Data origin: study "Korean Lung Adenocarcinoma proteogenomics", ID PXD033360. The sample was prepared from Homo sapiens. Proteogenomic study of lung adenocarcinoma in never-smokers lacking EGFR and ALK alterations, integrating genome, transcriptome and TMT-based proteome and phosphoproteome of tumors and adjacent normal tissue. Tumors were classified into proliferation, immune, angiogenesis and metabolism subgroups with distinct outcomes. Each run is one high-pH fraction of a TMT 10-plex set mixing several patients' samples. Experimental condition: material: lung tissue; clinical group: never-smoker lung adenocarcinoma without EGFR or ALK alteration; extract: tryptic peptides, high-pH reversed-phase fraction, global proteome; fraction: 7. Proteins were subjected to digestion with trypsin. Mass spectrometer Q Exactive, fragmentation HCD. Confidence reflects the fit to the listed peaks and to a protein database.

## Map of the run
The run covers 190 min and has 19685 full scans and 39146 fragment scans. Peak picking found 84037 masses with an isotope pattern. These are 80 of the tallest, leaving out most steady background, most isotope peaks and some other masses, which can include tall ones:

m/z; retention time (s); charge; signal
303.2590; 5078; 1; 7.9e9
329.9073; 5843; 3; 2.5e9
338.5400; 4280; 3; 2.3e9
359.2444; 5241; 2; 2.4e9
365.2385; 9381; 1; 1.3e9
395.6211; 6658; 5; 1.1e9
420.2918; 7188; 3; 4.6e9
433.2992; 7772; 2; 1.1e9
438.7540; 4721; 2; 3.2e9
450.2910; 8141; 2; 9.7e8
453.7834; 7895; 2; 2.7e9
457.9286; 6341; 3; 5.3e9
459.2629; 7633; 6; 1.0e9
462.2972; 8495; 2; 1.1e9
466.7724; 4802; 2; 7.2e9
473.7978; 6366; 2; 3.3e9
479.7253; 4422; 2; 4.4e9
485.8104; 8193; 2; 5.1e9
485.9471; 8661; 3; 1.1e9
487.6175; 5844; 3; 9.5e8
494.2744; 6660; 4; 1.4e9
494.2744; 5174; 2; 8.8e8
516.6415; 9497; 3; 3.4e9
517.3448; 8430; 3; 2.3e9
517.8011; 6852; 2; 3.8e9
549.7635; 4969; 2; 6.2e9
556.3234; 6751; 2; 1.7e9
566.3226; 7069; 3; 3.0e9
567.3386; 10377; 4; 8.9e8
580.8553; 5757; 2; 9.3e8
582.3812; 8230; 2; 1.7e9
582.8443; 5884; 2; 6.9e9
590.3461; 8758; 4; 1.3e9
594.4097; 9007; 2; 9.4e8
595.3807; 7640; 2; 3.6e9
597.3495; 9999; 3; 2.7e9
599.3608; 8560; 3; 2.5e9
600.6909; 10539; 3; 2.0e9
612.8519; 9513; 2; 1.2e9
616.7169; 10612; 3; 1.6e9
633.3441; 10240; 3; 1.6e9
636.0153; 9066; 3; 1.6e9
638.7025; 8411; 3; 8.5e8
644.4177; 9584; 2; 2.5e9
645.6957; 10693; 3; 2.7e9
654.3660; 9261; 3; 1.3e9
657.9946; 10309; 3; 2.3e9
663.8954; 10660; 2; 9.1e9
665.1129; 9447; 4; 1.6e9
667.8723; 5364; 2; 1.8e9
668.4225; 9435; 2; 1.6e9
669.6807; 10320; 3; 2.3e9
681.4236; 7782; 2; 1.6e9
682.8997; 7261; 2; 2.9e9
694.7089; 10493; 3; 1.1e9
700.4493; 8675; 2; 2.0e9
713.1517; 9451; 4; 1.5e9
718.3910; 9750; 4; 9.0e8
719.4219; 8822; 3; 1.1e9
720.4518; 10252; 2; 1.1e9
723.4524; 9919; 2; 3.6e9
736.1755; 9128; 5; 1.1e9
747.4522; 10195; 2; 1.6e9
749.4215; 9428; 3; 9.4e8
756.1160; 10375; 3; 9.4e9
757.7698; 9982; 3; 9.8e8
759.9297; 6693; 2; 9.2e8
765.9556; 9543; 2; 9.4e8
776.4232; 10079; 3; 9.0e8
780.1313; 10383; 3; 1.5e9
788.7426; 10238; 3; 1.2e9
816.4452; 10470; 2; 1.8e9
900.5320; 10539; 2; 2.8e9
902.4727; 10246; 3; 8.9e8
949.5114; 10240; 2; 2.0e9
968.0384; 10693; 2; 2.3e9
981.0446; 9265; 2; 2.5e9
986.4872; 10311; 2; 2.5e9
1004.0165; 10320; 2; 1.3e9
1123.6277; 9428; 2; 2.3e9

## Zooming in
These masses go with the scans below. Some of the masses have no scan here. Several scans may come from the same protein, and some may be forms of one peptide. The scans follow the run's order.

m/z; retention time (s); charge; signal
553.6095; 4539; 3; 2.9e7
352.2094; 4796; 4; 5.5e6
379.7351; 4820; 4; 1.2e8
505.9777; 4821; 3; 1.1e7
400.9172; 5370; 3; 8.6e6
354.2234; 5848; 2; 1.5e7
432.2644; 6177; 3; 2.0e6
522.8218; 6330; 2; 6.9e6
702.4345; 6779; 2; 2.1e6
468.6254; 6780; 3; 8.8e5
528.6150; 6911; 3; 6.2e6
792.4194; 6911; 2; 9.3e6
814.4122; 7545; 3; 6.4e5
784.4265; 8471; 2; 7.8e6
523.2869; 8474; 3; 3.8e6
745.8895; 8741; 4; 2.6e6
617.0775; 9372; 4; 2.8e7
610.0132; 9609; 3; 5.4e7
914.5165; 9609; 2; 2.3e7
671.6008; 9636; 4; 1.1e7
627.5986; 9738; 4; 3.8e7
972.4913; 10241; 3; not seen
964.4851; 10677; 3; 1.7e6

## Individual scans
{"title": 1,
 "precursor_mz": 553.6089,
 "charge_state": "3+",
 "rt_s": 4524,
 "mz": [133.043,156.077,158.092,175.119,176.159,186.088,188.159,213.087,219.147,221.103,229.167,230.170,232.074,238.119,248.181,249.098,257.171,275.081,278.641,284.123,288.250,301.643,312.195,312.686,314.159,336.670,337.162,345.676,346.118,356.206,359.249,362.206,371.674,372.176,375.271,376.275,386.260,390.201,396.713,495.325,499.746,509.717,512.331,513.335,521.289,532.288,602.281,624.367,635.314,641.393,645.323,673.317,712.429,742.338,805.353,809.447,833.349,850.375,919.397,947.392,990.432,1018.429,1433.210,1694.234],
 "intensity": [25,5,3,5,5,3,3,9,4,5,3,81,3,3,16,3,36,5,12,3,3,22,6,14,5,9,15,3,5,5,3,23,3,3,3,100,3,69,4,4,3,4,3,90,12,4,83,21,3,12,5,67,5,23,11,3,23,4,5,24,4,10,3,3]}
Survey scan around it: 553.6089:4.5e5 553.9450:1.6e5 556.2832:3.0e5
Assigned peaks: 376.275 is y1 +K(+229.16), 513.335 is y2 +H, 257.171 is y2^2+, 641.393 is y3 +Q, 712.429 is y4 +A, 635.314 is y9^2+, 390.201 is b1 +(+229.16)-C(+57.02), 602.281 is b3 +PD, 673.317 is b4 +A, 833.349 is b5 +C(+57.02), 947.392 is b6 +N, 1018.429 is b7 +A, 359.249 is y1-NH3, 495.325 is y2-H2O, 624.367 is y3-NH3, 312.686 is y3-NH3^2+, 809.447 is y5-NH3, 362.206 is a1, 645.323 is a4, 805.353 is a5, 919.397 is a6, 990.432 is a7, 158.092 is internal-NA-CO, 186.088 is internal-NA, 213.087 is internal-PD, 232.074 is internal-AC(+57.02), 275.081 is internal-C(+57.02)N, 284.123 is internal-PDA, 337.162 is internal-AQH, 346.118 is internal-AC(+57.02)N, 133.043 is immonium C(cam), 230.170 is cleaved tag
ID: (+229.16)-C(+57.02)PDAC(+57.02)NAQHK(+229.16) [secure]
Source protein: Mucin-13 (MUC13, Q9H3R2)

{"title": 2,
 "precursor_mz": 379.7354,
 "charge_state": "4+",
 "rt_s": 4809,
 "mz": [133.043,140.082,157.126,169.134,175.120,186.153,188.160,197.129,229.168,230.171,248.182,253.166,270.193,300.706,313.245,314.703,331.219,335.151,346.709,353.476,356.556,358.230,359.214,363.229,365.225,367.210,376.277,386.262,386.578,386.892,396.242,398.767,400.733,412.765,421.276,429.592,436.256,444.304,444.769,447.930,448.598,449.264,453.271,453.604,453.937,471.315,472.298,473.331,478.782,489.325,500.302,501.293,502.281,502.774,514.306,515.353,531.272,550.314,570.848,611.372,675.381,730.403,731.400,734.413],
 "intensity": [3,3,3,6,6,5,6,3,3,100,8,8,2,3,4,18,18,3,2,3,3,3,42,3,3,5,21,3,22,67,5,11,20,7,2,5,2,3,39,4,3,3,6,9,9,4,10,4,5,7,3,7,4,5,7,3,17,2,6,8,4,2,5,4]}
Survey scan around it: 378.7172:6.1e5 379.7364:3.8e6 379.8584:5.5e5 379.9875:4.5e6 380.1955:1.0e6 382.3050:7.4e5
Assigned peaks: 376.277 is y1 +K(+229.16), 346.709 is y3^2+ +C(+57.02)R, 396.242 is y4^2+ +V, 444.769 is y5^2+ +P, 386.578 is y7^3+ +IR, 359.214 is b1 +(+229.16)-E, 472.298 is b2 +I, 314.703 is b3^2+ +R, 363.229 is b4^2+ +P, 412.765 is b5^2+ +V, 515.353 is y2-NH3, 675.381 is y3-NH3, 436.256 is y5-NH3^2+, 514.306 is y6-NH3^2+, 570.848 is y7-NH3^2+, 611.372 is b3-NH3, 331.219 is a1, 444.304 is a2, 133.043 is immonium C(cam), 230.171 is cleaved tag
ID: (+229.16)-EIRPVC(+57.02)RK(+229.16) [secure]
Source protein: Spliceosome RNA helicase DDX39B (DDX39B, Q13838)

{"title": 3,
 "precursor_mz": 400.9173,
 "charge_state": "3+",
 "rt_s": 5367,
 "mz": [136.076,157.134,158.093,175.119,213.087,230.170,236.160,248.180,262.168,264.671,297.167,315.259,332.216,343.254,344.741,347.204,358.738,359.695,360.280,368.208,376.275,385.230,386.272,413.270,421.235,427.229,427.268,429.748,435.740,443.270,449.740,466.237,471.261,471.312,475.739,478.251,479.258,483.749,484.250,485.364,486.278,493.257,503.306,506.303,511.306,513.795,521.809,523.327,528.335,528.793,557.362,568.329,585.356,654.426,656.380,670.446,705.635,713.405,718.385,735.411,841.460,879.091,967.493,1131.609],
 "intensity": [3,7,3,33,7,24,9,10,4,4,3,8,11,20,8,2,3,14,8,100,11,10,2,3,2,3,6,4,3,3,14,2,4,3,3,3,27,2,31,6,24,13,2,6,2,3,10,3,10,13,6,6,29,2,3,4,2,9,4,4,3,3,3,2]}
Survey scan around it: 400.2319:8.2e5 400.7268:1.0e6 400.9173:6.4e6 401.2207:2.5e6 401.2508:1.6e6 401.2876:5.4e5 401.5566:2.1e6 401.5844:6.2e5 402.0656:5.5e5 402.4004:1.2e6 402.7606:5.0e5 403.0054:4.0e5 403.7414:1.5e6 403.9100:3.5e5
Assigned peaks: 175.119 is y1 +R, 503.306 is y4 +TAR, 429.748 is y8^2+, 343.254 is b1 +(+229.16)-L, 471.312 is b2 +Q, 528.335 is b3 +G, 585.356 is b4 +G, 158.093 is y1-NH3, 385.230 is y3-NH3, 486.278 is y4-NH3, 656.380 is y6-NH3, 713.405 is y7-NH3, 841.460 is y8-NH3, 421.235 is y8-NH3^2+, 511.306 is b3-NH3, 568.329 is b4-NH3, 315.259 is a1, 557.362 is a4, 230.170 is cleaved tag
ID: (+229.16)-LQGGLTARR [probable]
Source protein: Galectin-4 (LGALS4, P56470)

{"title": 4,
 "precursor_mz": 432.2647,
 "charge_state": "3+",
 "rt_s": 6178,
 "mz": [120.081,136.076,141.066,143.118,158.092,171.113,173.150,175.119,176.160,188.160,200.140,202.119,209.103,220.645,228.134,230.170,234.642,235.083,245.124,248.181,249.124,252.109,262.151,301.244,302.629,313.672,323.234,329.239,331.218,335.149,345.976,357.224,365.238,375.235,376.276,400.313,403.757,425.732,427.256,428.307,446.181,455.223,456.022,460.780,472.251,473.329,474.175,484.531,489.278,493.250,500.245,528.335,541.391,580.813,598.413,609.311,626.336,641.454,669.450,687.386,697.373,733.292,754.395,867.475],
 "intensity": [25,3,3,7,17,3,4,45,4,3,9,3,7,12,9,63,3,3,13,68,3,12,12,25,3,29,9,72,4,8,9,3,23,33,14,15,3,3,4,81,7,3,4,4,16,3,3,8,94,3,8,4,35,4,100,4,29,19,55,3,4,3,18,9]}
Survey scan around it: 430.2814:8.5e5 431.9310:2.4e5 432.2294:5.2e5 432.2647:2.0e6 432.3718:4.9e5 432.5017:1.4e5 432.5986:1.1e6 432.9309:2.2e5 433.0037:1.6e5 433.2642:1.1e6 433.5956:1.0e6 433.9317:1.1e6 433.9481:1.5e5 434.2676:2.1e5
Assigned peaks: 175.119 is y1 +R, 262.151 is y2 +S, 375.235 is y3 +L, 489.278 is y4 +N, 626.336 is y5 +H, 313.672 is y5^2+, 697.373 is y6 +A, 754.395 is y7 +G, 867.475 is y8 +L, 329.239 is b1 +(+229.16)-V, 428.307 is b2 +V, 541.391 is b3 +L, 598.413 is b4 +G, 669.450 is b5 +A, 403.757 is b6^2+ +H, 460.780 is b7^2+ +N, 158.092 is y1-NH3, 245.124 is y2-NH3, 357.224 is y3-H2O, 472.251 is y4-NH3, 609.311 is y5-NH3, 425.732 is y8-NH3^2+, 301.244 is a1, 400.313 is a2, 641.454 is a5, 143.118 is internal-LG-CO, 171.113 is internal-LG, 200.140 is internal-NL-CO, 209.103 is internal-AH, 228.134 is internal-NL, 252.109 is internal-HN, 230.170 is cleaved tag
ID: (+229.16)-VVLGAHNLSR [secure]
Source protein: Neutrophil elastase (ELANE, P08246)

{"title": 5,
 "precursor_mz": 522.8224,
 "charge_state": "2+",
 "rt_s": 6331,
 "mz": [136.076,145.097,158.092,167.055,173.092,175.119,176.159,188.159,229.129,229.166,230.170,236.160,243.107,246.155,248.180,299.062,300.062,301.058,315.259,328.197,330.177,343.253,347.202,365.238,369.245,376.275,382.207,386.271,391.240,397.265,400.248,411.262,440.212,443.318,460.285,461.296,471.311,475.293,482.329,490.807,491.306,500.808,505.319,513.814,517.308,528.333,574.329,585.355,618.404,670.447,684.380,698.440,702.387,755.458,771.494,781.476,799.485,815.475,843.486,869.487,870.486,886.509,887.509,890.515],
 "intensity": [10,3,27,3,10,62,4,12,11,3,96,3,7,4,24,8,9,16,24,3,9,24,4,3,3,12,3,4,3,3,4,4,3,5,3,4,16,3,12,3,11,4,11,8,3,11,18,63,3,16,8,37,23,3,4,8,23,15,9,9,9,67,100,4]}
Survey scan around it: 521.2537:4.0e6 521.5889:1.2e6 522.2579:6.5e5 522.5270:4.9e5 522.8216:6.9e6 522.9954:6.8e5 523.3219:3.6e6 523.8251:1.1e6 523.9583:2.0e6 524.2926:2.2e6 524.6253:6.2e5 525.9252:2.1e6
Relative to scan 3, this peptide measures about 156.10 Da lighter. Shared peaks include scan 3's b1, b2, b3, b4 and y1. Shifted by that mass: scan 3's y4 to 347.202 (y3 here).
Assigned peaks: 175.119 is y1 +R, 246.155 is y2 +A, 347.202 is y3 +T, 460.285 is y4 +L, 517.308 is y5 +G, 574.329 is y6 +G, 702.387 is y7 +Q, 343.253 is b1 +(+229.16)-L, 471.311 is b2 +Q, 528.333 is b3 +G, 585.355 is b4 +G, 698.440 is b5 +L, 799.485 is b6 +T, 158.092 is y1-NH3, 229.129 is y2-NH3, 330.177 is y3-NH3, 684.380 is y7-H2O, 781.476 is b6-H2O, 315.259 is a1, 443.318 is a2, 670.447 is a5, 771.494 is a6, 513.814 is precursor-H2O^2+, 145.097 is internal-TA-CO, 173.092 is internal-TA, 243.107 is internal-QGG, 230.170 is cleaved tag
ID: (+229.16)-LQGGLTAR [secure]
Source protein: Galectin-4 (LGALS4, P56470)

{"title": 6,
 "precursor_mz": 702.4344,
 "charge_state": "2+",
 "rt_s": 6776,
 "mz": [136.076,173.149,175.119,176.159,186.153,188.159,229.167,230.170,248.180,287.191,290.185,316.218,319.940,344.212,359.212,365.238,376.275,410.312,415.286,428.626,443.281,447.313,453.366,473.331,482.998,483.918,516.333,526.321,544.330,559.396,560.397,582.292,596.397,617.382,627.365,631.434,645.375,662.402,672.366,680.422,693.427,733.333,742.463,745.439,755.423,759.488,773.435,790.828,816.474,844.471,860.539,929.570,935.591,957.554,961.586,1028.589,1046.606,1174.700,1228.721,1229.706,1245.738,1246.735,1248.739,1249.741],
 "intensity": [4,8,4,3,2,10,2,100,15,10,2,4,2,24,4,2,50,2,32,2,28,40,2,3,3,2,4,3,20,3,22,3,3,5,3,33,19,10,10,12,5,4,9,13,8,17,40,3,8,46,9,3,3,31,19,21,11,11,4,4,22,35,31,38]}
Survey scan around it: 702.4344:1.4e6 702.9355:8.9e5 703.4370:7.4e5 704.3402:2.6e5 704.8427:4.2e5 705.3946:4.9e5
Assigned peaks: 376.275 is y1 +K(+229.16), 447.313 is y2 +A, 560.397 is y3 +L, 631.434 is y4 +A, 759.488 is y5 +Q, 860.539 is y6 +T, 961.586 is y7 +T, 287.191 is b1 +(+229.16)-G, 344.212 is b2 +G, 443.281 is b3 +V, 544.330 is b4 +T, 645.375 is b5 +T, 773.435 is b6 +Q, 844.471 is b7 +A, 957.554 is b8 +L, 1028.589 is b9 +A, 742.463 is y5-NH3, 526.321 is b4-H2O, 627.365 is b5-H2O, 755.423 is b6-H2O, 316.218 is a2, 415.286 is a3, 516.333 is a4, 617.382 is a5, 745.439 is a6, 816.474 is a7, 693.427 is precursor-H2O^2+, 230.170 is cleaved tag
ID: (+229.16)-GGVTTQALAK(+229.16) [secure]
Source protein: Major centromere autoantigen B (CENPB, P07199)

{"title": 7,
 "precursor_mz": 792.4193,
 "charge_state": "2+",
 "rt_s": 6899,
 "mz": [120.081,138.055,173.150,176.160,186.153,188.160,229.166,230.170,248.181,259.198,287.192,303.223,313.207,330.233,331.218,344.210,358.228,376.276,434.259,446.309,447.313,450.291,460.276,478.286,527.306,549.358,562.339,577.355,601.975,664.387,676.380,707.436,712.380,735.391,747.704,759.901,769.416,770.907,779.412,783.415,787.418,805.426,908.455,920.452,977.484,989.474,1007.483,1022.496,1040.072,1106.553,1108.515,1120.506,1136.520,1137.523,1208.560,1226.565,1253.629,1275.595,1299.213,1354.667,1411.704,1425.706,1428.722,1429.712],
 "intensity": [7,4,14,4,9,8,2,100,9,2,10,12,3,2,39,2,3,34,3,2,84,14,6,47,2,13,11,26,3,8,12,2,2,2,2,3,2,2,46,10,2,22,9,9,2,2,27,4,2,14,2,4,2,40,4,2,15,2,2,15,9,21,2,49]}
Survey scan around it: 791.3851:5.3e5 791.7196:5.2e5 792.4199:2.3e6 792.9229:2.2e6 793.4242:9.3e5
Assigned peaks: 376.276 is y1 +K(+229.16), 447.313 is y2 +A, 562.339 is y3 +D, 676.380 is y4 +N, 805.426 is y5 +E, 920.452 is y6 +D, 1007.483 is y7 +S, 1106.553 is y8 +V, 1253.629 is y9 +F, 331.218 is b1 +(+229.16)-T, 478.286 is b2 +F, 577.355 is b3 +V, 664.387 is b4 +S, 779.412 is b5 +D, 908.455 is b6 +E, 1022.496 is b7 +N, 1137.523 is b8 +D, 1208.560 is b9 +A, 787.418 is y5-H2O, 989.474 is y7-H2O, 460.276 is b2-H2O, 1120.506 is b8-NH3, 303.223 is a1, 450.291 is a2, 549.358 is a3, 783.415 is precursor-H2O^2+, 120.081 is immonium F, 230.170 is cleaved tag
ID: (+229.16)-TFVSDENDAK(+229.16) [secure]
Source protein: Spliceosome RNA helicase DDX39B (DDX39B, Q13838) (or a close relative)

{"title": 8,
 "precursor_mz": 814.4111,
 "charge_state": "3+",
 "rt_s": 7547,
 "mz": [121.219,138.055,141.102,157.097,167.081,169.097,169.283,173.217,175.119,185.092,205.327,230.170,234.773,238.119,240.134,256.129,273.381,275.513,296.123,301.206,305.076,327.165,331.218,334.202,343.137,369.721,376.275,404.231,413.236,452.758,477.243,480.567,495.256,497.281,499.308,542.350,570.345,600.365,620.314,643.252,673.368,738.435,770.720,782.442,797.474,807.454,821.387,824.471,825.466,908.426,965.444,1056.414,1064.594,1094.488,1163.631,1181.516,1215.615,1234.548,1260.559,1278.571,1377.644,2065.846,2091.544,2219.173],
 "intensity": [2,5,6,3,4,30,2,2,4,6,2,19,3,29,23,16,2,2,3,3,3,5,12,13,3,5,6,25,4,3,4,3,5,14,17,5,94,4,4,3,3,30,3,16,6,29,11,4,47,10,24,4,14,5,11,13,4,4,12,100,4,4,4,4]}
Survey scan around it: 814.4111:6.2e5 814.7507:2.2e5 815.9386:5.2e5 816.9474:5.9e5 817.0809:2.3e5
Assigned peaks: 175.119 is y1 +R, 620.314 is y5, 821.387 is y8 +GGS, 908.426 is y9 +S, 965.444 is y10 +G, 1094.488 is y11 +E, 1181.516 is y12 +S, 1278.571 is y13 +P, 1377.644 is y14 +V, 331.218 is b1 +(+229.16)-T, 499.308 is b3 +PA, 570.345 is b4 +A, 738.435 is b6 +PA, 825.466 is b7 +S, 1064.594 is b10 +PAA, 1260.559 is y13-H2O, 807.454 is b7-H2O, 542.350 is a4, 797.474 is a7, 141.102 is internal-PA-CO, 157.097 is internal-SP-CO, 167.081 is internal-SP-H2O, 169.097 is internal-PA, 185.092 is internal-SP, 238.119 is internal-PAS-H2O, 240.134 is internal-PAA, 256.129 is internal-PAS, 327.165 is internal-APAS, 495.256 is internal-PAAPAS, 230.170 is cleaved tag
ID: (+229.16)-TPAAPASPAAVPSEGSGGSTTGWR [secure]
Source protein: Major centromere autoantigen B (CENPB, P07199)

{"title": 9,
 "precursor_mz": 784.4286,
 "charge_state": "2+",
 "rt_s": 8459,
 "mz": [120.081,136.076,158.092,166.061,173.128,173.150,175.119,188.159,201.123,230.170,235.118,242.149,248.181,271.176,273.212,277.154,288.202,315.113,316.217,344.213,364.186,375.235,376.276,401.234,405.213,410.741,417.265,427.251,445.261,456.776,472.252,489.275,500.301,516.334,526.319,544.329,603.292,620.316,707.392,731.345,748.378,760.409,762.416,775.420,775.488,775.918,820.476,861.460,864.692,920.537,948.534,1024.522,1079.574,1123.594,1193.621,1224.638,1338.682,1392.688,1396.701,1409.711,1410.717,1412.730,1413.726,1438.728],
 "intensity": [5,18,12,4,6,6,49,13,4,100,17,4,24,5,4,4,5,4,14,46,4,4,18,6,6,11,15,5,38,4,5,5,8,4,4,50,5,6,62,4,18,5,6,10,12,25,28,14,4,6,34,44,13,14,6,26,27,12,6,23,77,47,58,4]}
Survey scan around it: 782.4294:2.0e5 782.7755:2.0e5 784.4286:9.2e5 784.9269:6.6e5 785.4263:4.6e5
Assigned peaks: 175.119 is y1 +R, 288.202 is y2 +L, 375.235 is y3 +S, 489.275 is y4 +N, 620.316 is y5 +M, 748.378 is y6 +Q, 861.460 is y7 +L, 1024.522 is y8 +Y, 1123.594 is y9 +V, 1224.638 is y10 +T, 344.213 is b1 +(+229.16)-N, 445.261 is b2 +T, 544.329 is b3 +V, 707.392 is b4 +Y, 820.476 is b5 +L, 948.534 is b6 +Q, 1079.574 is b7 +M, 1193.621 is b8 +N, 158.092 is y1-NH3, 271.176 is y2-NH3, 472.252 is y4-NH3, 603.292 is y5-NH3, 731.345 is y6-NH3, 427.251 is b2-H2O, 526.319 is b3-H2O, 316.217 is a1, 417.265 is a2, 516.334 is a3, 920.537 is a6, 775.420 is precursor-H2O^2+, 775.918 is precursor-NH3^2+, 173.128 is internal-TV-CO, 201.123 is internal-TV, 242.149 is internal-LQ, 277.154 is internal-YL, 364.186 is internal-TVY, 405.213 is internal-YLQ, 136.076 is immonium Y, 230.170 is cleaved tag
ID: (+229.16)-NTVYLQMNSLR [secure]
Source protein: Immunoglobulin alpha-2 heavy chain (P0DOX2)

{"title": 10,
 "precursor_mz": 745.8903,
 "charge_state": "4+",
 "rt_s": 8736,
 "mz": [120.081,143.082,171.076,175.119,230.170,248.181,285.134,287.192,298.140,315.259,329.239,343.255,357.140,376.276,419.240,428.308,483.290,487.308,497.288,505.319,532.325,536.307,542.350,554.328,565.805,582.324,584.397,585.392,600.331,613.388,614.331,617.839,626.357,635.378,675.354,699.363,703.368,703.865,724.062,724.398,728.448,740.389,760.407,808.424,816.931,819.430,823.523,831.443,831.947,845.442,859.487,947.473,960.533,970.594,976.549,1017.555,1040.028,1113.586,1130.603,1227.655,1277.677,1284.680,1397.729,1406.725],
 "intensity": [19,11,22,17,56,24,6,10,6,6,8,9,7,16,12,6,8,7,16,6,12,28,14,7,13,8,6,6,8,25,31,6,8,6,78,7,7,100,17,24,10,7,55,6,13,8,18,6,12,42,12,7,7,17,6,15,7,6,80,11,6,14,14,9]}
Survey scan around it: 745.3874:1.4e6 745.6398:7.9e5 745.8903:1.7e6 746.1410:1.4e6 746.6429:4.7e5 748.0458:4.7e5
Assigned peaks: 175.119 is y1 +R, 419.240 is y3 +PF, 532.325 is y4 +L, 287.192 is b1 +(+229.16)-G, 497.288 is b3 +P(+15.99)P, 582.324 is b10^2+, 617.839 is b11^2+ +A, 675.354 is b12^2+ +D, 1406.725 is b13 +G, 703.865 is b13^2+, 760.407 is b14^2+ +L, 816.931 is b15^2+ +P(+15.99), 845.442 is b16^2+ +G, 859.487 is y7-CH4SO, 960.533 is y8-CH4SO, 1017.555 is y9-CH4SO, 1130.603 is y10-CH4SO, 1227.655 is y11-CH4SO, 1284.680 is y12-CH4SO, 1397.729 is y13-CH4SO, 536.307 is b4-H2O, 976.549 is b8-NH3, 808.424 is b15-NH3^2+, 143.082 is internal-P(+15.99)G-CO, 171.076 is internal-P(+15.99)G, 357.140 is internal-P(+15.99)GAD, 120.081 is immonium F, 230.170 is cleaved tag
ID: (+229.16)-GP(+15.99)PGRP(+15.99)GLP(+15.99)GADGLP(+15.99)GPP(+15.99)GTM(+15.99)LMLPFR [outside chance]; or (+229.16)-GPP(+15.99)GRP(+15.99)GLP(+15.99)GADGLP(+15.99)GP(+15.99)PGTM(+15.99)LMLPFR [outside chance]; or (+229.16)-GP(+15.99)PGRP(+15.99)GLP(+15.99)GADGLP(+15.99)GPPGTM(+15.99)LM(+15.99)LPFR [outside chance]; or (+229.16)-GP(+15.99)P(+15.99)GRPGLP(+15.99)GADGLP(+15.99)GP(+15.99)PGTM(+15.99)LMLPFR [outside chance]
Localization is not certain.
Source protein: Collagen alpha-1(V) chain (COL5A1, P20908) (or a close relative), if the peptide is right

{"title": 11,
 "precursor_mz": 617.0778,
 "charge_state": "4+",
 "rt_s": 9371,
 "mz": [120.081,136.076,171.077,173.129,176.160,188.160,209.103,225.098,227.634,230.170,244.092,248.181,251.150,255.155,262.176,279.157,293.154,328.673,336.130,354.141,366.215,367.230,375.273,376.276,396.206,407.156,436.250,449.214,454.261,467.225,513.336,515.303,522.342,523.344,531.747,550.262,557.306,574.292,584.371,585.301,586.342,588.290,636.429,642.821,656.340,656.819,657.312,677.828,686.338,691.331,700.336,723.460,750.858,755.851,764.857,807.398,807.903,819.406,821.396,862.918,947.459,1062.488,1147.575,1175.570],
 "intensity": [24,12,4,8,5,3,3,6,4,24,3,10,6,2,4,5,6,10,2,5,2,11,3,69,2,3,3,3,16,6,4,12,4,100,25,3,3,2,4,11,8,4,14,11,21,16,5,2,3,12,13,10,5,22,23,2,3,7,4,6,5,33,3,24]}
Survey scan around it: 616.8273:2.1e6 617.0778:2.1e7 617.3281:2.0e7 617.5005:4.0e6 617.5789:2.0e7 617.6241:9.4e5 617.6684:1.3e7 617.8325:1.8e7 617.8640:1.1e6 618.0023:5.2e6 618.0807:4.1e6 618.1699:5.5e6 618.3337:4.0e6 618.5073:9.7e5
Assigned peaks: 376.276 is y1 +K(+229.16), 523.344 is y2 +F, 262.176 is y2^2+, 636.429 is y3 +L, 723.460 is y4 +S, 367.230 is b1 +(+229.16)-H, 454.261 is b2 +S, 227.634 is b2^2+, 585.301 is b3 +M, 293.154 is b3^2+, 656.340 is b4 +A, 328.673 is b4^2+, 819.406 is b5 +Y, 947.459 is b6 +Q, 1062.488 is b7 +D, 531.747 is b7^2+, 1175.570 is b8 +L, 588.290 is b8^2+, 656.819 is b9^2+ +H, 700.336 is b10^2+ +S, 467.225 is b10^3+, 764.857 is b11^2+ +E, 821.396 is b12^2+ +I, 436.250 is b2-H2O, 691.331 is b10-H2O^2+, 755.851 is b11-H2O^2+, 862.918 is b13-H2O^2+, 557.306 is a3, 1147.575 is a8, 225.098 is internal-HS, 244.092 is internal-QD, 251.150 is internal-LH, 336.130 is internal-HSE-H2O, 354.141 is internal-HSE, 407.156 is internal-YQD, 120.081 is immonium F, 136.076 is immonium Y, 230.170 is cleaved tag
ID: (+229.16)-HSMAYQDLHSEITSLFK(+229.16) [secure]
Source protein: Mucin-13 (MUC13, Q9H3R2)

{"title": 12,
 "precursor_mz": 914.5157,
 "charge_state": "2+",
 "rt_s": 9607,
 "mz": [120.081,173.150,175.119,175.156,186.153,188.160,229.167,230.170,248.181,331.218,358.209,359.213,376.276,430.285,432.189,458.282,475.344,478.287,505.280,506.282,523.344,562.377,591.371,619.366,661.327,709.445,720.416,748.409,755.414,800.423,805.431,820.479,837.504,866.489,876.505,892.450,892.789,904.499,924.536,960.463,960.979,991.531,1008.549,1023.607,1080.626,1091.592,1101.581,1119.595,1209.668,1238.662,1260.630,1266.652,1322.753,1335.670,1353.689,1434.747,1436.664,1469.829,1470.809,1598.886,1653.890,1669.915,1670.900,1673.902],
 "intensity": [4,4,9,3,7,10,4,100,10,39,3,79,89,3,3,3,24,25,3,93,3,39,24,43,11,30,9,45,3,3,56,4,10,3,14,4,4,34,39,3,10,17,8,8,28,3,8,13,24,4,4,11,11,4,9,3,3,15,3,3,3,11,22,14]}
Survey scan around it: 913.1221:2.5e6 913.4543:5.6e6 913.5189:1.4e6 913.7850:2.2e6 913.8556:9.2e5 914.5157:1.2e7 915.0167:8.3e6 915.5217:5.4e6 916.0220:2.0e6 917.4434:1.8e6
Assigned peaks: 376.276 is y1 +K(+229.16), 475.344 is y2 +V, 562.377 is y3 +S, 709.445 is y4 +F, 837.504 is y5 +Q, 924.536 is y6 +S, 1023.607 is y7 +V, 1080.626 is y8 +G, 1209.668 is y9 +E, 1322.753 is y10 +I, 1469.829 is y11 +F, 359.213 is b1 +(+229.16)-E, 506.282 is b2 +F, 619.366 is b3 +I, 748.409 is b4 +E, 805.431 is b5 +G, 904.499 is b6 +V, 991.531 is b7 +S, 1119.595 is b8 +Q, 1266.652 is b9 +F, 1353.689 is b10 +S, 820.479 is y5-NH3, 1101.581 is b8-H2O, 1335.670 is b10-H2O, 1434.747 is b11-H2O, 331.218 is a1, 478.287 is a2, 591.371 is a3, 720.416 is a4, 876.505 is a6, 1091.592 is a8, 1238.662 is a9, 120.081 is immonium F, 230.170 is cleaved tag
ID: (+229.16)-EFIEGVSQFSVK(+229.16) [secure]
Source protein: Calcineurin subunit B type 1 (PPP3R1, P63098)

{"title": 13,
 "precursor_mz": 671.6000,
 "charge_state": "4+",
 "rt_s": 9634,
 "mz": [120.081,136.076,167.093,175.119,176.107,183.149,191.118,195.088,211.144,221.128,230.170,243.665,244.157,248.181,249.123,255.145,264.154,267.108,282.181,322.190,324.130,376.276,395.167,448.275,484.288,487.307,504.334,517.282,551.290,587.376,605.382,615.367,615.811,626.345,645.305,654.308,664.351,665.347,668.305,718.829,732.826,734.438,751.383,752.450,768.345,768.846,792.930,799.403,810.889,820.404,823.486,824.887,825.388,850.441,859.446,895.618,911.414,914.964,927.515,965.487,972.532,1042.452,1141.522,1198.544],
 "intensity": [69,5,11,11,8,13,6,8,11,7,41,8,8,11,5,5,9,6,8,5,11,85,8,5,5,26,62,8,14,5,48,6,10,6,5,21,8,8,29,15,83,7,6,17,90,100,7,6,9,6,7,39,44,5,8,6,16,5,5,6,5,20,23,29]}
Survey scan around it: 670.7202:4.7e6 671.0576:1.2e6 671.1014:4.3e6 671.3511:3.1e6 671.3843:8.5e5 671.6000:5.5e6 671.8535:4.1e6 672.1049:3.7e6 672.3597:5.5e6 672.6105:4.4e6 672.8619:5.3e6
Assigned peaks: 376.276 is y1 +K(+229.16), 504.334 is y2 +Q, 605.382 is y3 +T, 752.450 is y4 +F, 823.486 is y5 +A, 517.282 is b3 +(+229.16)-GET, 664.351 is b4 +F, 751.383 is b5 +S, 911.414 is b6 +C(+57.02), 1042.452 is b7 +M, 1141.522 is b8 +V, 1198.544 is b9 +G, 668.305 is b10^2+ +H, 732.826 is b11^2+ +E, 768.345 is b12^2+ +A, 824.887 is b13^2+ +L, 487.307 is y2-NH3, 244.157 is y2-NH3^2+, 587.376 is y3-H2O, 734.438 is y4-H2O, 167.093 is internal-GH-CO, 183.149 is internal-LP-CO, 195.088 is internal-GH, 211.144 is internal-LP, 221.128 is internal-TF-CO, 249.123 is internal-TF, 267.108 is internal-HE, 282.181 is internal-ALP, 324.130 is internal-GHE, 395.167 is internal-GHEA, 120.081 is immonium F, 230.170 is cleaved tag, 768.846 is b12^2+ isotope, 825.388 is b13^2+ isotope
ID: (+229.16)-GETFSC(+57.02)MVGHEALPLAFTQK(+229.16) isolated at M+2 [secure]
Source protein: Immunoglobulin alpha-2 heavy chain (P0DOX2) (or a close relative)

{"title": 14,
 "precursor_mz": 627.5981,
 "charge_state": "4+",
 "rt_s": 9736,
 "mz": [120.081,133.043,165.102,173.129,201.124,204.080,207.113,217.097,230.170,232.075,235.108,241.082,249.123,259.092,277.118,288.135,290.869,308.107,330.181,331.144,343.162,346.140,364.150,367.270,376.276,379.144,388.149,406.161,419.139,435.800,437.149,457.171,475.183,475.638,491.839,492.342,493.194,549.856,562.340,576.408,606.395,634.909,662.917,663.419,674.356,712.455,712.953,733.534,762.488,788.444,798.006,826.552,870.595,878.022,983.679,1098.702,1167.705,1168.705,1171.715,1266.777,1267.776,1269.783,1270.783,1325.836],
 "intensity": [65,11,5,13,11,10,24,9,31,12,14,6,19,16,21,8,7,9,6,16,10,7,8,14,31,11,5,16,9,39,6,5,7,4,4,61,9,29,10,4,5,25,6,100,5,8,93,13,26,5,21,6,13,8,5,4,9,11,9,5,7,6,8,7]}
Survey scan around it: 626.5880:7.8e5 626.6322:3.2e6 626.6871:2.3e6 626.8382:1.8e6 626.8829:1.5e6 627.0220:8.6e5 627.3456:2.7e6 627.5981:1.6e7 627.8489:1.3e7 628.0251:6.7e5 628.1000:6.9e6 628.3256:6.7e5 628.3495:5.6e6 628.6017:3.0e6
Assigned peaks: 376.276 is y1 +K(+229.16), 733.534 is y2 +K(+229.16), 367.270 is y2^2+, 870.595 is y3 +H, 435.800 is y3^2+, 290.869 is y3^3+, 983.679 is y4 +I, 492.342 is y4^2+, 1098.702 is y5 +D, 549.856 is y5^2+, 606.395 is y6^2+ +L, 634.909 is y7^2+ +G, 1325.836 is y8 +G, 663.419 is y8^2+, 712.953 is y9^2+ +V, 475.638 is y9^3+, 762.488 is y10^2+ +V, 798.006 is y11^2+ +A, 878.022 is y12^2+ +C(+57.02), 201.124 is b2 +IS, 330.181 is b3-H2O, 173.129 is a2, 204.080 is internal-C(+57.02)A-CO, 207.113 is internal-SF-CO, 217.097 is internal-SF-H2O, 232.075 is internal-C(+57.02)A, 235.108 is internal-SF, 241.082 is internal-EE-H2O, 249.123 is internal-FE-CO, 259.092 is internal-EE, 277.118 is internal-FE, 308.107 is internal-FC(+57.02), 331.144 is internal-C(+57.02)AV, 343.162 is internal-GGLD, 346.140 is internal-SFE-H2O, 364.150 is internal-SFE, 379.144 is internal-FC(+57.02)A, 388.149 is internal-FEE-H2O, 406.161 is internal-FEE, 419.139 is internal-EFC(+57.02)-H2O, 437.149 is internal-EFC(+57.02), 493.194 is internal-SFEE, 120.081 is immonium F, 133.043 is immonium C(cam), 230.170 is cleaved tag
ID: ISFEEFC(+57.02)AVVGGLDIHK(+229.16)K(+229.16) [secure]
Source protein: Calcineurin subunit B type 1 (PPP3R1, P63098)

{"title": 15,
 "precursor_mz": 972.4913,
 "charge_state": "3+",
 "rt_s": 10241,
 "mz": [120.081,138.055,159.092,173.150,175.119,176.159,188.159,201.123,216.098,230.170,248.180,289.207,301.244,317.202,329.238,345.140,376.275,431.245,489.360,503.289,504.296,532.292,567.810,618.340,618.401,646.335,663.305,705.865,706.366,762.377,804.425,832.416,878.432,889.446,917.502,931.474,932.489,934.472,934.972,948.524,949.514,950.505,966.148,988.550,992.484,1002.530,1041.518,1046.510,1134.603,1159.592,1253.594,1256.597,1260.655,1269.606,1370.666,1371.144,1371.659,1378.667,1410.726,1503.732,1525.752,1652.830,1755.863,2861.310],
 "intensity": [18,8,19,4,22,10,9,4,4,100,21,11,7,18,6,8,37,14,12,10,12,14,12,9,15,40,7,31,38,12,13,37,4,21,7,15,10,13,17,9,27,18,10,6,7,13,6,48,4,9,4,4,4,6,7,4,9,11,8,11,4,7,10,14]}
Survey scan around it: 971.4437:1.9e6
Assigned peaks: 376.275 is y1 +K(+229.16), 489.360 is y2 +L, 618.401 is y3 +E, 503.289 is y6^2+ +AC(+57.02)R, 1134.603 is y7 +E, 567.810 is y7^2+, 1410.726 is y9 +FE, 705.865 is y9^2+, 1525.752 is y10 +D, 934.472 is y13^2+ +ITQ, 1041.518 is y15^2+ +VD, 317.202 is b1 +(+229.16)-S, 431.245 is b2 +N, 532.292 is b3 +T, 646.335 is b4 +N, 832.416 is b5 +W, 931.474 is b6 +V, 1046.510 is b7 +D, 1159.592 is b8 +I, 1503.732 is b11 +TQD, 917.502 is y5-NH3, 988.550 is y6-NH3, 289.207 is a1, 504.296 is a3, 618.340 is a4, 804.425 is a5, 966.148 is precursor-NH3^3+, 216.098 is internal-NT, 345.140 is internal-TQD, 120.081 is immonium F, 159.092 is immonium W, 230.170 is cleaved tag, 706.366 is y9^2+ isotope, 934.972 is y13^2+ isotope
ID: (+229.16)-SNTNWVDITQDFEEAC(+57.02)RELK(+229.16) isolated at M+2 [secure]
Source protein: N-alpha-acetyltransferase 35, NatC auxiliary subunit (NAA35, Q5VZE5)

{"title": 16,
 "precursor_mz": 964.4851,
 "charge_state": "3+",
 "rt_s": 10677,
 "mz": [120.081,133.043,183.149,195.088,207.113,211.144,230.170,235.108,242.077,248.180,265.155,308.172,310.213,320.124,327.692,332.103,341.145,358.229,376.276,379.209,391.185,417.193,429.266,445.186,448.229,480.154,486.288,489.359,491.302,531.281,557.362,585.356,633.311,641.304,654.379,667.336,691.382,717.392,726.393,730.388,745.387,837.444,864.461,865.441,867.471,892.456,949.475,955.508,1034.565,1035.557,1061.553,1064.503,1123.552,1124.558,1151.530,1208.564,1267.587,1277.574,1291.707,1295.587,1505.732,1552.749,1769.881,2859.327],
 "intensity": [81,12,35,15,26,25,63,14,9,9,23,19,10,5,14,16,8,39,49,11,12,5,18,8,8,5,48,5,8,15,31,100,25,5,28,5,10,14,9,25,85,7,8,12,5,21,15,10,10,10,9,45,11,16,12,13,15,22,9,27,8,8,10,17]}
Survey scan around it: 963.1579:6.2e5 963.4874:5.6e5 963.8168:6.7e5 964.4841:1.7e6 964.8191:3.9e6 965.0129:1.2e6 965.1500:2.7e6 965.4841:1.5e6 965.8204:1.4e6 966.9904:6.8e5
Assigned peaks: 265.155 is y2 +FV, 730.388 is y7, 358.229 is b1 +(+229.16)-Q, 429.266 is b2 +A, 486.288 is b3 +G, 585.356 is b4 +V, 745.387 is b5 +C(+57.02), 892.456 is b6 +F, 949.475 is b7 +G, 1064.503 is b8 +D, 1151.530 is b9 +S, 1208.564 is b10 +G, 1295.587 is b11 +S, 1505.732 is b13 +PL, 1277.574 is b11-H2O, 557.362 is a4, 717.392 is a5, 864.461 is a6, 1267.587 is a11, 183.149 is internal-PL-CO, 195.088 is internal-HG, 207.113 is internal-SF-CO, 211.144 is internal-PL, 235.108 is internal-SF, 308.172 is internal-IHG, 310.213 is internal-PLV, 320.124 is internal-FGD, 332.103 is internal-C(+57.02)NG, 379.209 is internal-HGIA, 445.186 is internal-C(+57.02)NGL, 480.154 is internal-C(+57.02)FGD, 641.304 is internal-PLVC(+57.02)NG, 120.081 is immonium F, 133.043 is immonium C(cam), 230.170 is cleaved tag
ID: (+229.16)-QAGVC(+57.02)FGDSGSPLVC(+57.02)NGLIHGIASFV [secure]
Source protein: Neutrophil elastase (ELANE, P08246)

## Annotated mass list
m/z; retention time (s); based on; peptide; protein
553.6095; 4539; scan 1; (+229.16)-C(+57.02)PDAC(+57.02)NAQHK(+229.16); MUC13
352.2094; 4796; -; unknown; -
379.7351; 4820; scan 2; (+229.16)-EIRPVC(+57.02)RK(+229.16); DDX39B
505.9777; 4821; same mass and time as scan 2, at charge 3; (+229.16)-EIRPVC(+57.02)RK(+229.16); DDX39B
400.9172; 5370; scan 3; (+229.16)-LQGGLTARR; LGALS4
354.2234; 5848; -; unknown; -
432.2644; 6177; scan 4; (+229.16)-VVLGAHNLSR; ELANE
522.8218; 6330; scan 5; (+229.16)-LQGGLTAR; LGALS4
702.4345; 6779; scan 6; (+229.16)-GGVTTQALAK(+229.16); CENPB
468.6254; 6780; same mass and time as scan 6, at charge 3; (+229.16)-GGVTTQALAK(+229.16); CENPB
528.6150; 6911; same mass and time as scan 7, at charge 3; (+229.16)-TFVSDENDAK(+229.16); DDX39B (or a close relative)
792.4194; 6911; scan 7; (+229.16)-TFVSDENDAK(+229.16); DDX39B (or a close relative)
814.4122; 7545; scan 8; (+229.16)-TPAAPASPAAVPSEGSGGSTTGWR; CENPB
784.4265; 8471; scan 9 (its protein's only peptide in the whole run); (+229.16)-NTVYLQMNSLR; Immunoglobulin alpha-2 heavy chain (P0DOX2) (rests on one peptide)
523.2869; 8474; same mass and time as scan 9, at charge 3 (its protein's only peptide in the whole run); (+229.16)-NTVYLQMNSLR; Immunoglobulin alpha-2 heavy chain (P0DOX2) (rests on one peptide)
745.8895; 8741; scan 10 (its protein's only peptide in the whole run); (+229.16)-GP(+15.99)PGRP(+15.99)GLP(+15.99)GADGLP(+15.99)GPP(+15.99)GTM(+15.99)LMLPFR (only a guess); COL5A1 (or a close relative), if the peptide is right (rests on one peptide)
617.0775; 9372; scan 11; (+229.16)-HSMAYQDLHSEITSLFK(+229.16); MUC13
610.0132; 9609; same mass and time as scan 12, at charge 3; (+229.16)-EFIEGVSQFSVK(+229.16); PPP3R1
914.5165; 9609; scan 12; (+229.16)-EFIEGVSQFSVK(+229.16); PPP3R1
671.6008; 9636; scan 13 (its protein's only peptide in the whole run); (+229.16)-GETFSC(+57.02)MVGHEALPLAFTQK(+229.16) isolated at M+2; Immunoglobulin alpha-2 heavy chain (P0DOX2) (or a close relative) (rests on one peptide)
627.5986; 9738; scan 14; ISFEEFC(+57.02)AVVGGLDIHK(+229.16)K(+229.16); PPP3R1
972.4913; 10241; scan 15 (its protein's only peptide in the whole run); (+229.16)-SNTNWVDITQDFEEAC(+57.02)RELK(+229.16) isolated at M+2; NAA35 (rests on one peptide)
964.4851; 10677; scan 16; (+229.16)-QAGVC(+57.02)FGDSGSPLVC(+57.02)NGLIHGIASFV; ELANE

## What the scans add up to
- Scans 1 and 11: 2 peptides of Mucin-13 (MUC13, Q9H3R2). These scans cover residues 234-250 and 367-376 of its 512 residues.
- Scans 2 and 7: 2 peptides of Spliceosome RNA helicase DDX39B (DDX39B, Q13838). These scans cover residues 234-241 and 389-398 of its 428 residues. 1 of the peptides could also come from a close relative.
- Scans 3 and 5: 2 peptides of Galectin-4 (LGALS4, P56470). These scans cover residues 198-206 of its 323 residues.
- Scans 4 and 16: 2 peptides of Neutrophil elastase (ELANE, P08246). These scans cover residues 82-91 and 194-219 of its 267 residues.
- Scans 6 and 8: 2 peptides of Major centromere autoantigen B (CENPB, P07199). These scans cover residues 150-173 and 267-276 of its 599 residues.
- Scans 9 and 13: 2 peptides of Immunoglobulin alpha-2 heavy chain (P0DOX2). These scans cover residues 76-86 and 410-429 of its 455 residues. 1 of the peptides could also come from a close relative.
- Scans 12 and 14: 2 peptides of Calcineurin subunit B type 1 (PPP3R1, P63098). These scans cover residues 74-85 and 148-165 of its 170 residues.